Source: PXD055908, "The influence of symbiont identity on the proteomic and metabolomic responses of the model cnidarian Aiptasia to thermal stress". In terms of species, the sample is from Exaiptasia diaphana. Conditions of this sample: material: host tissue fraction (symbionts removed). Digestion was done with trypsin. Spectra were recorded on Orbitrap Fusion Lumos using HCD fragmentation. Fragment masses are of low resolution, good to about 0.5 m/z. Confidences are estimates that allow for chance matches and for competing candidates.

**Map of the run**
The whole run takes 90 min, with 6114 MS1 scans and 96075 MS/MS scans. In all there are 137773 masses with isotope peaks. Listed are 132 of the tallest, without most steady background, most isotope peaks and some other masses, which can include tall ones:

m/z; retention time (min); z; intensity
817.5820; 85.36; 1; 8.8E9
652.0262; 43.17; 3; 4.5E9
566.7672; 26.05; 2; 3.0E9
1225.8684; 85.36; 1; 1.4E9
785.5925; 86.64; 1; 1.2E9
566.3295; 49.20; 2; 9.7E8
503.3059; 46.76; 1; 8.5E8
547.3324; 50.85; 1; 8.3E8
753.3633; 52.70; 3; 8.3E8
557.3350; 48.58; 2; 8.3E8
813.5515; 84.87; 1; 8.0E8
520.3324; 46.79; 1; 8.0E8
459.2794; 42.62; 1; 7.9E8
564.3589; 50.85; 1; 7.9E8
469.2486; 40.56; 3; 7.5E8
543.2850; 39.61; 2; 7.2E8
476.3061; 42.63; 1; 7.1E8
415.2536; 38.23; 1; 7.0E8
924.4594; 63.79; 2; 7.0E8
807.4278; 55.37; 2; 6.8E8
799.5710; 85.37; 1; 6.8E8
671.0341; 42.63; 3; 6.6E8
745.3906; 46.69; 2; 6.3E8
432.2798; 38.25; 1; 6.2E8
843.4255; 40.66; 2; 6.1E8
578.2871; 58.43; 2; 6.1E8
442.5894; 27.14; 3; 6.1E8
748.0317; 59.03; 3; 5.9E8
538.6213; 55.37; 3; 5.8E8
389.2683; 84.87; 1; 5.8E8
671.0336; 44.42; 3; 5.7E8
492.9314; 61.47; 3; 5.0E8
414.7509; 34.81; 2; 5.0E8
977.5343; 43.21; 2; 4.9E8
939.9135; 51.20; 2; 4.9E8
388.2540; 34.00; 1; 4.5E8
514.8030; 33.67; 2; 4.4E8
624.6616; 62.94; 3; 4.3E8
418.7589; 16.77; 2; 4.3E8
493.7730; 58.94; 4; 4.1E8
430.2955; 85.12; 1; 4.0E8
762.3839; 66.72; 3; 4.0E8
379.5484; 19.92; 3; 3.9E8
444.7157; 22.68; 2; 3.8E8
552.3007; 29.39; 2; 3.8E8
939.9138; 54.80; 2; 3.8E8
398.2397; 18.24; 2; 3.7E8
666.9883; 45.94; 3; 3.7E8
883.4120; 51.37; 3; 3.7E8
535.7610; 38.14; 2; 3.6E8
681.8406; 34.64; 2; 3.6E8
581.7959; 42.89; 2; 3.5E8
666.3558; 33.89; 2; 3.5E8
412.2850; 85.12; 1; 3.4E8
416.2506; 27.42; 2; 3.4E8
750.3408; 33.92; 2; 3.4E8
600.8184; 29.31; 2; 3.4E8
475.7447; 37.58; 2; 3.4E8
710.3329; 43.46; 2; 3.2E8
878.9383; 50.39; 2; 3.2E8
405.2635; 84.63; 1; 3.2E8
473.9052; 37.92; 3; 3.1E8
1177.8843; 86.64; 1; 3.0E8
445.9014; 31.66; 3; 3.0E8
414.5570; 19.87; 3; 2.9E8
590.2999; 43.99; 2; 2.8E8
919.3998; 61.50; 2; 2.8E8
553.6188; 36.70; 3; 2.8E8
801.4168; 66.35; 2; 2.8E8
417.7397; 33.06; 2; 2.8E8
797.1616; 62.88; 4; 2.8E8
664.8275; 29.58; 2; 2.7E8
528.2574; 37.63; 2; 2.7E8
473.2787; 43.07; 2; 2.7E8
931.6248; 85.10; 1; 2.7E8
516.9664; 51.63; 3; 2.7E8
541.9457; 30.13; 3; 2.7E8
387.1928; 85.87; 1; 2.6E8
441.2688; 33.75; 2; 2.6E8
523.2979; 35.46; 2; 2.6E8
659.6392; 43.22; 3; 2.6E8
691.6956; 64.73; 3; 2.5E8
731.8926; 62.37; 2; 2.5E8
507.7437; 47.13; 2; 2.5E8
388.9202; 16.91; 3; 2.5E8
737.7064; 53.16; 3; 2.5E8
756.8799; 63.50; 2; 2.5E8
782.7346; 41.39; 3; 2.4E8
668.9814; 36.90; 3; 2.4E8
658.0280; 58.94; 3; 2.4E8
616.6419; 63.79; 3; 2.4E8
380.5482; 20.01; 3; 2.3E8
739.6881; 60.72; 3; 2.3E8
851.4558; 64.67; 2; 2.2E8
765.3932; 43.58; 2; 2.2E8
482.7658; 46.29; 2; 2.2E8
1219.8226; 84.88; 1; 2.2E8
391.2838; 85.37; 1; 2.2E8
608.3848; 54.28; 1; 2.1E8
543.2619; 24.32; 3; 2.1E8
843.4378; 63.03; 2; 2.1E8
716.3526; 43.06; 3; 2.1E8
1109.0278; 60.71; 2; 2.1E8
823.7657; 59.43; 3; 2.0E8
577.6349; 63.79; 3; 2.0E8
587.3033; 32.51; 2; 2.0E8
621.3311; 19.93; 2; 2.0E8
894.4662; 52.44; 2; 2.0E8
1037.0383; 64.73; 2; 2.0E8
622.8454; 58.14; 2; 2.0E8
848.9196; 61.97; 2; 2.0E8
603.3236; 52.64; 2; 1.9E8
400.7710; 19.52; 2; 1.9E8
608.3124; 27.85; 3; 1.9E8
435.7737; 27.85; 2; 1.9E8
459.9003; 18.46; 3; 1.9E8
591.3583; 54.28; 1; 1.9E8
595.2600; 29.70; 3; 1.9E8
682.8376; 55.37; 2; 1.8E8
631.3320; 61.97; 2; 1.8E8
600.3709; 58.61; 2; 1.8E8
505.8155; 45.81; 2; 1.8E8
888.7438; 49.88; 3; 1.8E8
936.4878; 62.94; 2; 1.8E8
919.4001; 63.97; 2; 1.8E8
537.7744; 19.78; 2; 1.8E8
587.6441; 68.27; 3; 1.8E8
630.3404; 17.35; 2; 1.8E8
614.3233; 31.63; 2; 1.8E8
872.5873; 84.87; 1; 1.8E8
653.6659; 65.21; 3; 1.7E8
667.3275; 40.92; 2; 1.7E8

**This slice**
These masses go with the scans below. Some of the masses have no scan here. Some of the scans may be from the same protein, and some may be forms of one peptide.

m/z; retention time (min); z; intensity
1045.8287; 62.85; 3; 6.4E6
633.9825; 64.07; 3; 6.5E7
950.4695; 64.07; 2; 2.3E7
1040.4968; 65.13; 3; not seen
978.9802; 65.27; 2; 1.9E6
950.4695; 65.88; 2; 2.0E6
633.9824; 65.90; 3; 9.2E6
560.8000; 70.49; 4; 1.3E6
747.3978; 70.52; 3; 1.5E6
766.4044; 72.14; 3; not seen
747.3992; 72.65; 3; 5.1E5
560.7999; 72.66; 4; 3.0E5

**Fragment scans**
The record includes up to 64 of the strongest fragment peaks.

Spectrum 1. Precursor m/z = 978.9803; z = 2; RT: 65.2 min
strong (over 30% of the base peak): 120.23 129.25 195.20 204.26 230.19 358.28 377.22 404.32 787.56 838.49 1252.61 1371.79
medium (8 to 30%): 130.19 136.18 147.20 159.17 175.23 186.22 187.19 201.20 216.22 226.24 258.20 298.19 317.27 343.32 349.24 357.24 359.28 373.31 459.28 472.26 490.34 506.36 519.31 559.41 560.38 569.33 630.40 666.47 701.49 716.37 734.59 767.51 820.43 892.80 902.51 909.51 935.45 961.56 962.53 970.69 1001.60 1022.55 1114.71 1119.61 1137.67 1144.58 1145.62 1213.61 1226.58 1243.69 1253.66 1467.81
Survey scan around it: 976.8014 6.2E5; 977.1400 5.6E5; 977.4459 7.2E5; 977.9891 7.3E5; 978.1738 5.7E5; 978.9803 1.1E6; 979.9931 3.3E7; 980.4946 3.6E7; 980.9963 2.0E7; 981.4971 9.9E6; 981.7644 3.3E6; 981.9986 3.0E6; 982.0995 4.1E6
Best hit: [Carbamidomethyl]-DGFISKDDLAATFDSLGK [65%]; else D[Carbamidomethyl]GFISKDDLAATFDSLGK [10%]; else something unlisted [25%]
The fragments leave the site open.
From: EF-hand domain-containing protein (A0A913WPM8), if the peptide is right
Interpreted peaks under the best match: 120.23 -> imm F | 129.25 -> y1-H2O | 147.20 -> y1 | 186.22 -> y2-H2O | 204.26 -> y2 | 230.19 -> b2 | 317.27 -> y3 | 349.24 -> a3 | 377.22 -> b3 | 404.32 -> y4 | 472.26 -> b4-H2O | 490.34 -> b4 | 519.31 -> y5 | 559.41 -> b5-H2O | 569.33 -> y11++ | 666.47 -> y6 | 734.59 -> y14++ | 767.51 -> y7 | 820.43 -> b7 | 838.49 -> y8 | 909.51 -> y9 | 935.45 -> b8 | 1022.55 -> y10 | 1119.61 -> b10 | 1137.67 -> y11 | 1252.61 -> y12 | 1253.66 -> y12 iso1 | 1467.81 -> y14

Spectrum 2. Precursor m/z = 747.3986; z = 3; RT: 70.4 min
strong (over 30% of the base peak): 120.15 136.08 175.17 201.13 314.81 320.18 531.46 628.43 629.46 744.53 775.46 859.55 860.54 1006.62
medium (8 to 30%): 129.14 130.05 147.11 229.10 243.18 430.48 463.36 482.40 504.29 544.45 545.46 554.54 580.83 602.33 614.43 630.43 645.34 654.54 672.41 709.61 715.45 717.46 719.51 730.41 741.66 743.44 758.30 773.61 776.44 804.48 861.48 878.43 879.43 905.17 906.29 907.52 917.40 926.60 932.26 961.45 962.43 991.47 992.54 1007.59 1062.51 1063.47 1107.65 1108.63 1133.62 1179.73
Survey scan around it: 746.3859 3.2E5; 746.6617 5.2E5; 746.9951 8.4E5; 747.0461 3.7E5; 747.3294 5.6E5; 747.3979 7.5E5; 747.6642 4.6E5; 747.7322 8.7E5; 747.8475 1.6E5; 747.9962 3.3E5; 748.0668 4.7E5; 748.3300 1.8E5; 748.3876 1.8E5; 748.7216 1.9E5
Best hit: DGFISKDDLAATFDSLGKLVK [99%]
From: EF-hand domain-containing protein (A0A913WPM8)
Interpreted peaks: 120.15 -> imm F | 129.14 -> y1-H2O | 147.11 -> y1 | 320.18 -> b3 | 430.48 -> y8++ | 544.45 -> y5 | 554.54 -> y10++ | 628.43 -> b18+++ | 741.66 -> precursor-H2O+++ | 744.53 -> y7 | 859.55 -> y8 | 878.43 -> b8 | 991.47 -> b9 | 992.54 -> b9 iso1 | 1006.62 -> y9 | 1007.59 -> y9 iso1 | 1062.51 -> b10 | 1107.65 -> y10 | 1108.63 -> y10 iso1 | 1133.62 -> b11

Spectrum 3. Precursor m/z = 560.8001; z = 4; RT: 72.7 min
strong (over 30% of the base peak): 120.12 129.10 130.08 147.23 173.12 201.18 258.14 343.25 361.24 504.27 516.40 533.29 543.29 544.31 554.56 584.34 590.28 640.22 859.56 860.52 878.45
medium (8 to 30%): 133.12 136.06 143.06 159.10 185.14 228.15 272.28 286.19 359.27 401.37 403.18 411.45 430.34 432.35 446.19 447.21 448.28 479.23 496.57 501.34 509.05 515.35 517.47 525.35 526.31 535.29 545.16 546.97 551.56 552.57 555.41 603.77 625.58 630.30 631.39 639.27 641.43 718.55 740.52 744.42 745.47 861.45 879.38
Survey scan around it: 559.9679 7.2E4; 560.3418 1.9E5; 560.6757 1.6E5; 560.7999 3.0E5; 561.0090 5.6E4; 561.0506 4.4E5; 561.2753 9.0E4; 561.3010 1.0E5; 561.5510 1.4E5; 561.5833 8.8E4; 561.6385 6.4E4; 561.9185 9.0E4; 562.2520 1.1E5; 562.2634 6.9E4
Same neutral mass as scan 2, at another charge, but 2 min later. Shared peaks include that scan's b8, y1, y7, y8, y8++ and y10++.
Best hit: DGFISKDDLAATFDSLGKLVK [99%]
From: EF-hand domain-containing protein (A0A913WPM8)
Interpreted peaks: 120.12 -> imm F | 129.10 -> y1-H2O | 147.23 -> y1 | 173.12 -> b2 | 359.27 -> y3 | 430.34 -> y8++ | 496.57 -> b9++ | 554.56 -> y10++ | 590.28 -> y11++ | 625.58 -> y12++ | 631.39 -> b6-NH3 | 744.42 -> y7 | 859.56 -> y8 | 878.45 -> b8 | 879.38 -> b8 iso1

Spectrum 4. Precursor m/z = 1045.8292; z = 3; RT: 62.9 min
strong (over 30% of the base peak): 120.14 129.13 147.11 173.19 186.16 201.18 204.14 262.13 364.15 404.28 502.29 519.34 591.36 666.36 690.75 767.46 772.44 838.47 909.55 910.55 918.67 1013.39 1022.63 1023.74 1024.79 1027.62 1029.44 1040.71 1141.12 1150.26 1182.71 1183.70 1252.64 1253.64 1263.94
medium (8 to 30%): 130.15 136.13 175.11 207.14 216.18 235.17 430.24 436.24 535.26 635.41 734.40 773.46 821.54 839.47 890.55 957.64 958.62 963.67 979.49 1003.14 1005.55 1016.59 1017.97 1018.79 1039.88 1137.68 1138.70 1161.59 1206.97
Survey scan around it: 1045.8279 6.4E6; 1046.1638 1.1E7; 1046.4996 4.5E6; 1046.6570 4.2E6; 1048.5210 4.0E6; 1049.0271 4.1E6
Best hit: EAFNM[Oxidation]IDQNRDGFISKDDLAATFDSLGK selected as M+1 [99%]
From: EF-hand domain-containing protein (A0A913WPM8)
Interpreted peaks: 120.14 -> imm F | 129.13 -> y1-H2O | 147.11 -> y1 | 173.19 -> a2 | 186.16 -> y2-H2O | 201.18 -> b2 | 204.14 -> y2 | 404.28 -> y4 | 519.34 -> y5 | 666.36 -> y6 | 734.40 -> y14++ | 767.46 -> y7 | 821.54 -> y8-NH3 | 838.47 -> y8 | 839.47 -> y8 iso1 | 909.55 -> y9 | 910.55 -> y9 iso1 | 1005.55 -> y10-NH3 | 1022.63 -> y10 | 1039.88 -> precursor-H2O+++ | 1137.68 -> y11 | 1138.70 -> y11 iso1 | 1206.97 -> y22++ | 1252.64 -> y12 | 1253.64 -> y12 iso1 | 1263.94 -> y23++

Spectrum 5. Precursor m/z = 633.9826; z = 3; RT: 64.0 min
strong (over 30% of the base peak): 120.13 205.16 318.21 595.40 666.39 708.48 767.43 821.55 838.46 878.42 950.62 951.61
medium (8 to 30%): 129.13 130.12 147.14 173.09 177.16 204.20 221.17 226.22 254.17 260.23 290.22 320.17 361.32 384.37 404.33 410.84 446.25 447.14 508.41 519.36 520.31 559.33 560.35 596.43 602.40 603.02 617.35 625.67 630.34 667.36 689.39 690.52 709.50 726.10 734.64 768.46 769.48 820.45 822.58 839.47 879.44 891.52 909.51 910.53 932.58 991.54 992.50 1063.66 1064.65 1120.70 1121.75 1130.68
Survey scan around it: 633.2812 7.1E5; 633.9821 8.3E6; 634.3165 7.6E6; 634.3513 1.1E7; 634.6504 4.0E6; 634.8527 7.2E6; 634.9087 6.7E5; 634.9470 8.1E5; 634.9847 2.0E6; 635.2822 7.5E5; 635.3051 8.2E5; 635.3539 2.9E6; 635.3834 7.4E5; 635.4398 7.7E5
Compared with scan 3, the neutral mass is about 340.25 Da lighter. Recurring here: that scan's b2, b8 and y1. Shifted by that mass, divided by the ion's charge: that scan's y7 to 404.33 (y4 here), y8 to 519.36 (y5 here), y8++ to 260.23 (y5++ here), y10++ to 384.37 (y7++ here).
Best hit: DGFISKDDLAATFDSLGK [99%]
From: EF-hand domain-containing protein (A0A913WPM8)
Interpreted peaks: 120.13 -> imm F | 129.13 -> y1-H2O | 147.14 -> y1 | 173.09 -> b2 | 204.20 -> y2 | 260.23 -> y5++ | 320.17 -> b3 | 384.37 -> y7++ | 404.33 -> y4 | 519.36 -> y5 | 630.34 -> b6-H2O | 666.39 -> y6 | 667.36 -> y6 iso1 | 734.64 -> y14++ | 767.43 -> y7 | 768.46 -> y7 iso1 | 820.45 -> y8-H2O | 838.46 -> y8 | 839.47 -> y8 iso1 | 878.42 -> b8 | 879.44 -> b8 iso1 | 891.52 -> y9-H2O | 909.51 -> y9 | 910.53 -> y9 iso1 | 991.54 -> b9 | 992.50 -> b9 iso1

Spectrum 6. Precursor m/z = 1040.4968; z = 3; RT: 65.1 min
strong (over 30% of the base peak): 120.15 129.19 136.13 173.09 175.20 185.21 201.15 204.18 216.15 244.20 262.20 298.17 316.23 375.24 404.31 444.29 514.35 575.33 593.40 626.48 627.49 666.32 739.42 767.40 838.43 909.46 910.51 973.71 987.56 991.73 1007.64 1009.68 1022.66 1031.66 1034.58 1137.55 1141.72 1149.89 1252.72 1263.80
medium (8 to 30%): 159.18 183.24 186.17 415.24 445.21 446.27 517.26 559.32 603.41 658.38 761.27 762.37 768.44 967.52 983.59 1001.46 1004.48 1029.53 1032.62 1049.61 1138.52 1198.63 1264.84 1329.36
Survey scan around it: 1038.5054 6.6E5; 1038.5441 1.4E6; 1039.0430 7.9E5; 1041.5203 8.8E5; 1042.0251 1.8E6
Best hit: EAFNMIDQNRDGFISKDDLAATFDSLGK selected as M+1 [95%]
From: EF-hand domain-containing protein (A0A913WPM8)
Interpreted peaks: 120.15 -> imm F | 129.19 -> y1-H2O | 173.09 -> a2 | 183.24 -> b2-H2O | 201.15 -> b2 | 204.18 -> y2 | 404.31 -> y4 | 593.40 -> b5 | 666.32 -> y6 | 767.40 -> y7 | 838.43 -> y8 | 909.46 -> y9 | 910.51 -> y9 iso1 | 973.71 -> y26+++ | 991.73 -> b17++ or b27+++ | 1004.48 -> y10-H2O | 1022.66 -> y10 | 1034.58 -> precursor-H2O+++ | 1137.55 -> y11 | 1138.52 -> y11 iso1 | 1149.89 -> y21++ | 1252.72 -> y12 | 1263.80 -> y23++ | 1329.36 -> y24++

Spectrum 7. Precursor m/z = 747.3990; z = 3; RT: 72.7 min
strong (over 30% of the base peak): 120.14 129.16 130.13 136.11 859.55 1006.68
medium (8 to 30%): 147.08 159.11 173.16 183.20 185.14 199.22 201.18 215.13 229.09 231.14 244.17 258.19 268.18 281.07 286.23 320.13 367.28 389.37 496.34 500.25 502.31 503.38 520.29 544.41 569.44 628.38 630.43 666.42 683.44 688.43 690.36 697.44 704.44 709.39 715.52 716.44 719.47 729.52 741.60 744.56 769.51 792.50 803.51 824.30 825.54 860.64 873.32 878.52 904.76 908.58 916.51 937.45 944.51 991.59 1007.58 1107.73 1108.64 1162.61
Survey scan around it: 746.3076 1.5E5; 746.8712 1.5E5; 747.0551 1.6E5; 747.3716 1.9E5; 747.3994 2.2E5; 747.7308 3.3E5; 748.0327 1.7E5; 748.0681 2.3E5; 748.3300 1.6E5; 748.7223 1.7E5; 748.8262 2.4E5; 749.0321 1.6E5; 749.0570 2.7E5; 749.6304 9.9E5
Same precursor as scan 2, but 2 min later. Shared peaks include scan 2's b8, b9, y1, y5, y7, y8, y9 and y10.
Best hit: DGFISKDDLAATFDSLGKLVK [99%]
From: EF-hand domain-containing protein (A0A913WPM8)
Interpreted peaks: 120.14 -> imm F | 129.16 -> y1-H2O | 130.13 -> y1-NH3 | 147.08 -> y1 | 173.16 -> b2 | 320.13 -> b3 | 496.34 -> b9++ | 502.31 -> b5-H2O | 520.29 -> b5 | 544.41 -> y5 | 630.43 -> b6-H2O | 690.36 -> y19+++ | 709.39 -> y20+++ | 741.60 -> precursor-H2O+++ | 744.56 -> y7 | 792.50 -> b15++ | 859.55 -> y8 | 860.64 -> y8 iso1 | 878.52 -> b8 | 904.76 -> y17++ | 991.59 -> b9 | 1006.68 -> y9 | 1007.58 -> y9 iso1 | 1107.73 -> y10

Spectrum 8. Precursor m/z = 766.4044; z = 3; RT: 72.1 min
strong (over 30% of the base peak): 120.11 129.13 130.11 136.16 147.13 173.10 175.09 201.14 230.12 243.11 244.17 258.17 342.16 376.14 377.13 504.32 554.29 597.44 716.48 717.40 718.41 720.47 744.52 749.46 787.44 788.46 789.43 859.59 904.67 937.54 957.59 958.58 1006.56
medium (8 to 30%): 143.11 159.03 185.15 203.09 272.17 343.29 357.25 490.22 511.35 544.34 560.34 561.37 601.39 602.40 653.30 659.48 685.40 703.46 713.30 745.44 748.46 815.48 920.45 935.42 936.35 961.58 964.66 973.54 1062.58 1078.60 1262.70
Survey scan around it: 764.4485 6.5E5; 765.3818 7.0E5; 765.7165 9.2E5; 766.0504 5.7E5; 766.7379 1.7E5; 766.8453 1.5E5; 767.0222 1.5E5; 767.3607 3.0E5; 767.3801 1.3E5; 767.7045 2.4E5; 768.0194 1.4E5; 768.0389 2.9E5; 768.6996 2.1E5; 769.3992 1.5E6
Relative to scan 7, this peptide measures about 57.02 Da heavier. Recurring here: that scan's y1, y5, y7, y8, y9 and y17++. Moved by the same mass: scan 7's b2 to 230.12, b3 to 377.13, b8 to 935.42.
Best hit: [Carbamidomethyl]-DGFISKDDLAATFDSLGKLVK [85%]; else something unlisted [15%]
From: EF-hand domain-containing protein (A0A913WPM8)
Interpreted peaks: 120.11 -> imm F | 129.13 -> y1-H2O | 147.13 -> y1 | 173.10 -> b1 | 230.12 -> b2 | 244.17 -> y4++ | 377.13 -> b3 | 490.22 -> b4 | 544.34 -> y5 | 554.29 -> y10++ | 560.34 -> b10++ | 744.52 -> y7 | 859.59 -> y8 | 904.67 -> y17++ | 935.42 -> b8 | 1006.56 -> y9

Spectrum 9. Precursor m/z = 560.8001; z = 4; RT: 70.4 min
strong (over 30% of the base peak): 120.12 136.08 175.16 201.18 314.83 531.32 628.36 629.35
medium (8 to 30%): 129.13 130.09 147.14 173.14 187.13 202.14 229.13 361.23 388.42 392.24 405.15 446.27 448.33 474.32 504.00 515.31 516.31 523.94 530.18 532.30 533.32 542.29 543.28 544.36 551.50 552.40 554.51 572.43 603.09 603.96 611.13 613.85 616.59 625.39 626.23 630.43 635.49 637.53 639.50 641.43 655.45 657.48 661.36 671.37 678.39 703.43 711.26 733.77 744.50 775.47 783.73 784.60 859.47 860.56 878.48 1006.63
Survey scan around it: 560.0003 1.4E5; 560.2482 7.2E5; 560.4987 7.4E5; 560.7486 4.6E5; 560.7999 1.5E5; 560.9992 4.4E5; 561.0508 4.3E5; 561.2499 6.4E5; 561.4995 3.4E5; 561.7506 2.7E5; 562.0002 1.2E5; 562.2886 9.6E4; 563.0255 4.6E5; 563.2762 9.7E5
Same precursor as scan 3, but 2 min earlier. Recurring here: scan 3's b2, b8, y1, y7, y8, y10++ and y12++.
Best hit: DGFISKDDLAATFDSLGKLVK [99%]
From: EF-hand domain-containing protein (A0A913WPM8)
Interpreted peaks: 120.12 -> imm F | 129.13 -> y1-H2O | 147.14 -> y1 | 173.14 -> b2 | 229.13 -> y2-NH3 | 504.00 -> y9++ | 544.36 -> y5 | 554.51 -> y10++ | 625.39 -> y12++ | 628.36 -> b18+++ | 639.50 -> y6-H2O | 657.48 -> y6 | 744.50 -> y7 | 859.47 -> y8 | 878.48 -> b8 | 1006.63 -> y9

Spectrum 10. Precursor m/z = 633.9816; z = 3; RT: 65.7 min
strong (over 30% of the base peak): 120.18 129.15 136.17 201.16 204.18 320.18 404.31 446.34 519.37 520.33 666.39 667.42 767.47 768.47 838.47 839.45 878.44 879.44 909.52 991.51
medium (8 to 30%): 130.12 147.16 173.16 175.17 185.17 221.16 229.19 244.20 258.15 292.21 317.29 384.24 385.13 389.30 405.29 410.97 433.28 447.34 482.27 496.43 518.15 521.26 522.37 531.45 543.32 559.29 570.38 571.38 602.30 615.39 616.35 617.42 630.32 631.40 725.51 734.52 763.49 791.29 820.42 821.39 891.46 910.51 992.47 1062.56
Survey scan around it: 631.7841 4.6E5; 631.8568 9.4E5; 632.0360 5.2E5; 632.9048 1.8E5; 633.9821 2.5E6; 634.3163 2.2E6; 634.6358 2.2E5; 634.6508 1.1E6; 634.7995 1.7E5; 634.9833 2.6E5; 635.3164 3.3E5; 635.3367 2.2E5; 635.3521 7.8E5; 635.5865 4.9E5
Same precursor as scan 5, but 2 min later. The peaks in common include scan 5's y4, y5, y6, y7, y7++, y8, y9 and y14++.
Best hit: DGFISKDDLAATFDSLGK [99%]
From: EF-hand domain-containing protein (A0A913WPM8)
Interpreted peaks: 120.18 -> imm F | 129.15 -> y1-H2O | 147.16 -> y1 | 173.16 -> b2 | 204.18 -> y2 | 292.21 -> a3 | 317.29 -> y3 | 320.18 -> b3 | 384.24 -> y7++ | 404.31 -> y4 | 433.28 -> b4 | 496.43 -> b9++ | 519.37 -> y5 | 630.32 -> b6-H2O | 666.39 -> y6 | 667.42 -> y6 iso1 | 725.51 -> y14-H2O++ | 734.52 -> y14++ | 763.49 -> b7 | 767.47 -> y7 | 768.47 -> y7 iso1 | 791.29 -> y15++ | 820.42 -> y8-H2O | 821.39 -> y8-H2O iso1 | 838.47 -> y8 | 839.45 -> y8 iso1 | 878.44 -> b8 | 879.44 -> b8 iso1 | 891.46 -> y9-H2O | 909.52 -> y9 | 910.51 -> y9 iso1 | 991.51 -> b9 | 992.47 -> b9 iso1 | 1062.56 -> b10

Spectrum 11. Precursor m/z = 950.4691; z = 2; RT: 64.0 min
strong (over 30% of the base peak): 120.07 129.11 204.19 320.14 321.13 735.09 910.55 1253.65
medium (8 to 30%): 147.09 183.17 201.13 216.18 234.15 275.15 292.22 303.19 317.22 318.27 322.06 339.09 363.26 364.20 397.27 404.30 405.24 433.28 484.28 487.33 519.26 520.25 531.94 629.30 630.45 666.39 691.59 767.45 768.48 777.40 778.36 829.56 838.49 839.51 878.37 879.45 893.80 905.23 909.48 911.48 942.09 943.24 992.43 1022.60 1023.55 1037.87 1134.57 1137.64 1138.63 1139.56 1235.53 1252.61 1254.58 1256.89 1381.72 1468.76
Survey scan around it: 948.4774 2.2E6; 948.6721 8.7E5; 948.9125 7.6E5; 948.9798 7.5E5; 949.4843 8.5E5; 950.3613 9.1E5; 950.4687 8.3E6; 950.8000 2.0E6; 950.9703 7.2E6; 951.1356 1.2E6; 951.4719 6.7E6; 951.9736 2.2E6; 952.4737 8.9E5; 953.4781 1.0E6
Same neutral mass as scan 10, at another charge, but 2 min earlier. Recurring here: that scan's y2, y3, y4, y5, y6, y7, y8 and y9.
Best hit: DGFISKDDLAATFDSLGK [99%]
From: EF-hand domain-containing protein (A0A913WPM8)
Interpreted peaks: 120.07 -> imm F | 129.11 -> y1-H2O | 147.09 -> y1 | 204.19 -> y2 | 292.22 -> a3 | 317.22 -> y3 | 320.14 -> b3 | 404.30 -> y4 | 433.28 -> b4 | 519.26 -> y5 | 520.25 -> b5 | 531.94 -> b10++ | 630.45 -> b6-H2O | 666.39 -> y6 | 767.45 -> y7 | 838.49 -> y8 | 878.37 -> b8 | 909.48 -> y9 | 1022.60 -> y10 | 1137.64 -> y11 | 1252.61 -> y12 | 1381.72 -> b13 | 1468.76 -> a14

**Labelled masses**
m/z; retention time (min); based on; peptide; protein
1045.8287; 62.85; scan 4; EAFNM[Oxidation]IDQNRDGFISKDDLAATFDSLGK selected as M+1; EF-hand domain-containing protein (A0A913WPM8)
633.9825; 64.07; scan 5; DGFISKDDLAATFDSLGK; EF-hand domain-containing protein (A0A913WPM8)
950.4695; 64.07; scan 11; DGFISKDDLAATFDSLGK; EF-hand domain-containing protein (A0A913WPM8)
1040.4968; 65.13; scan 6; EAFNMIDQNRDGFISKDDLAATFDSLGK selected as M+1; EF-hand domain-containing protein (A0A913WPM8)
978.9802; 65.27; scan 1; [Carbamidomethyl]-DGFISKDDLAATFDSLGK (uncertain); EF-hand domain-containing protein (A0A913WPM8), if the peptide is right
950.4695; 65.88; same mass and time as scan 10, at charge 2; DGFISKDDLAATFDSLGK; EF-hand domain-containing protein (A0A913WPM8)
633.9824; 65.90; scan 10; DGFISKDDLAATFDSLGK; EF-hand domain-containing protein (A0A913WPM8)
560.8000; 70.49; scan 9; DGFISKDDLAATFDSLGKLVK; EF-hand domain-containing protein (A0A913WPM8)
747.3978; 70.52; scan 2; DGFISKDDLAATFDSLGKLVK; EF-hand domain-containing protein (A0A913WPM8)
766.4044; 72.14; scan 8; [Carbamidomethyl]-DGFISKDDLAATFDSLGKLVK; EF-hand domain-containing protein (A0A913WPM8)
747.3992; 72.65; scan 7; DGFISKDDLAATFDSLGKLVK; EF-hand domain-containing protein (A0A913WPM8)
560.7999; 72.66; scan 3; DGFISKDDLAATFDSLGKLVK; EF-hand domain-containing protein (A0A913WPM8)

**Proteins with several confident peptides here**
- Scans 2, 3, 4, 5, 6, 7, 8, 9, 10 and 11: 3 peptides of EF-hand domain-containing protein (A0A913WPM8). These scans cover residues 38-68 of its 171 residues. Scan 1 may belong here too.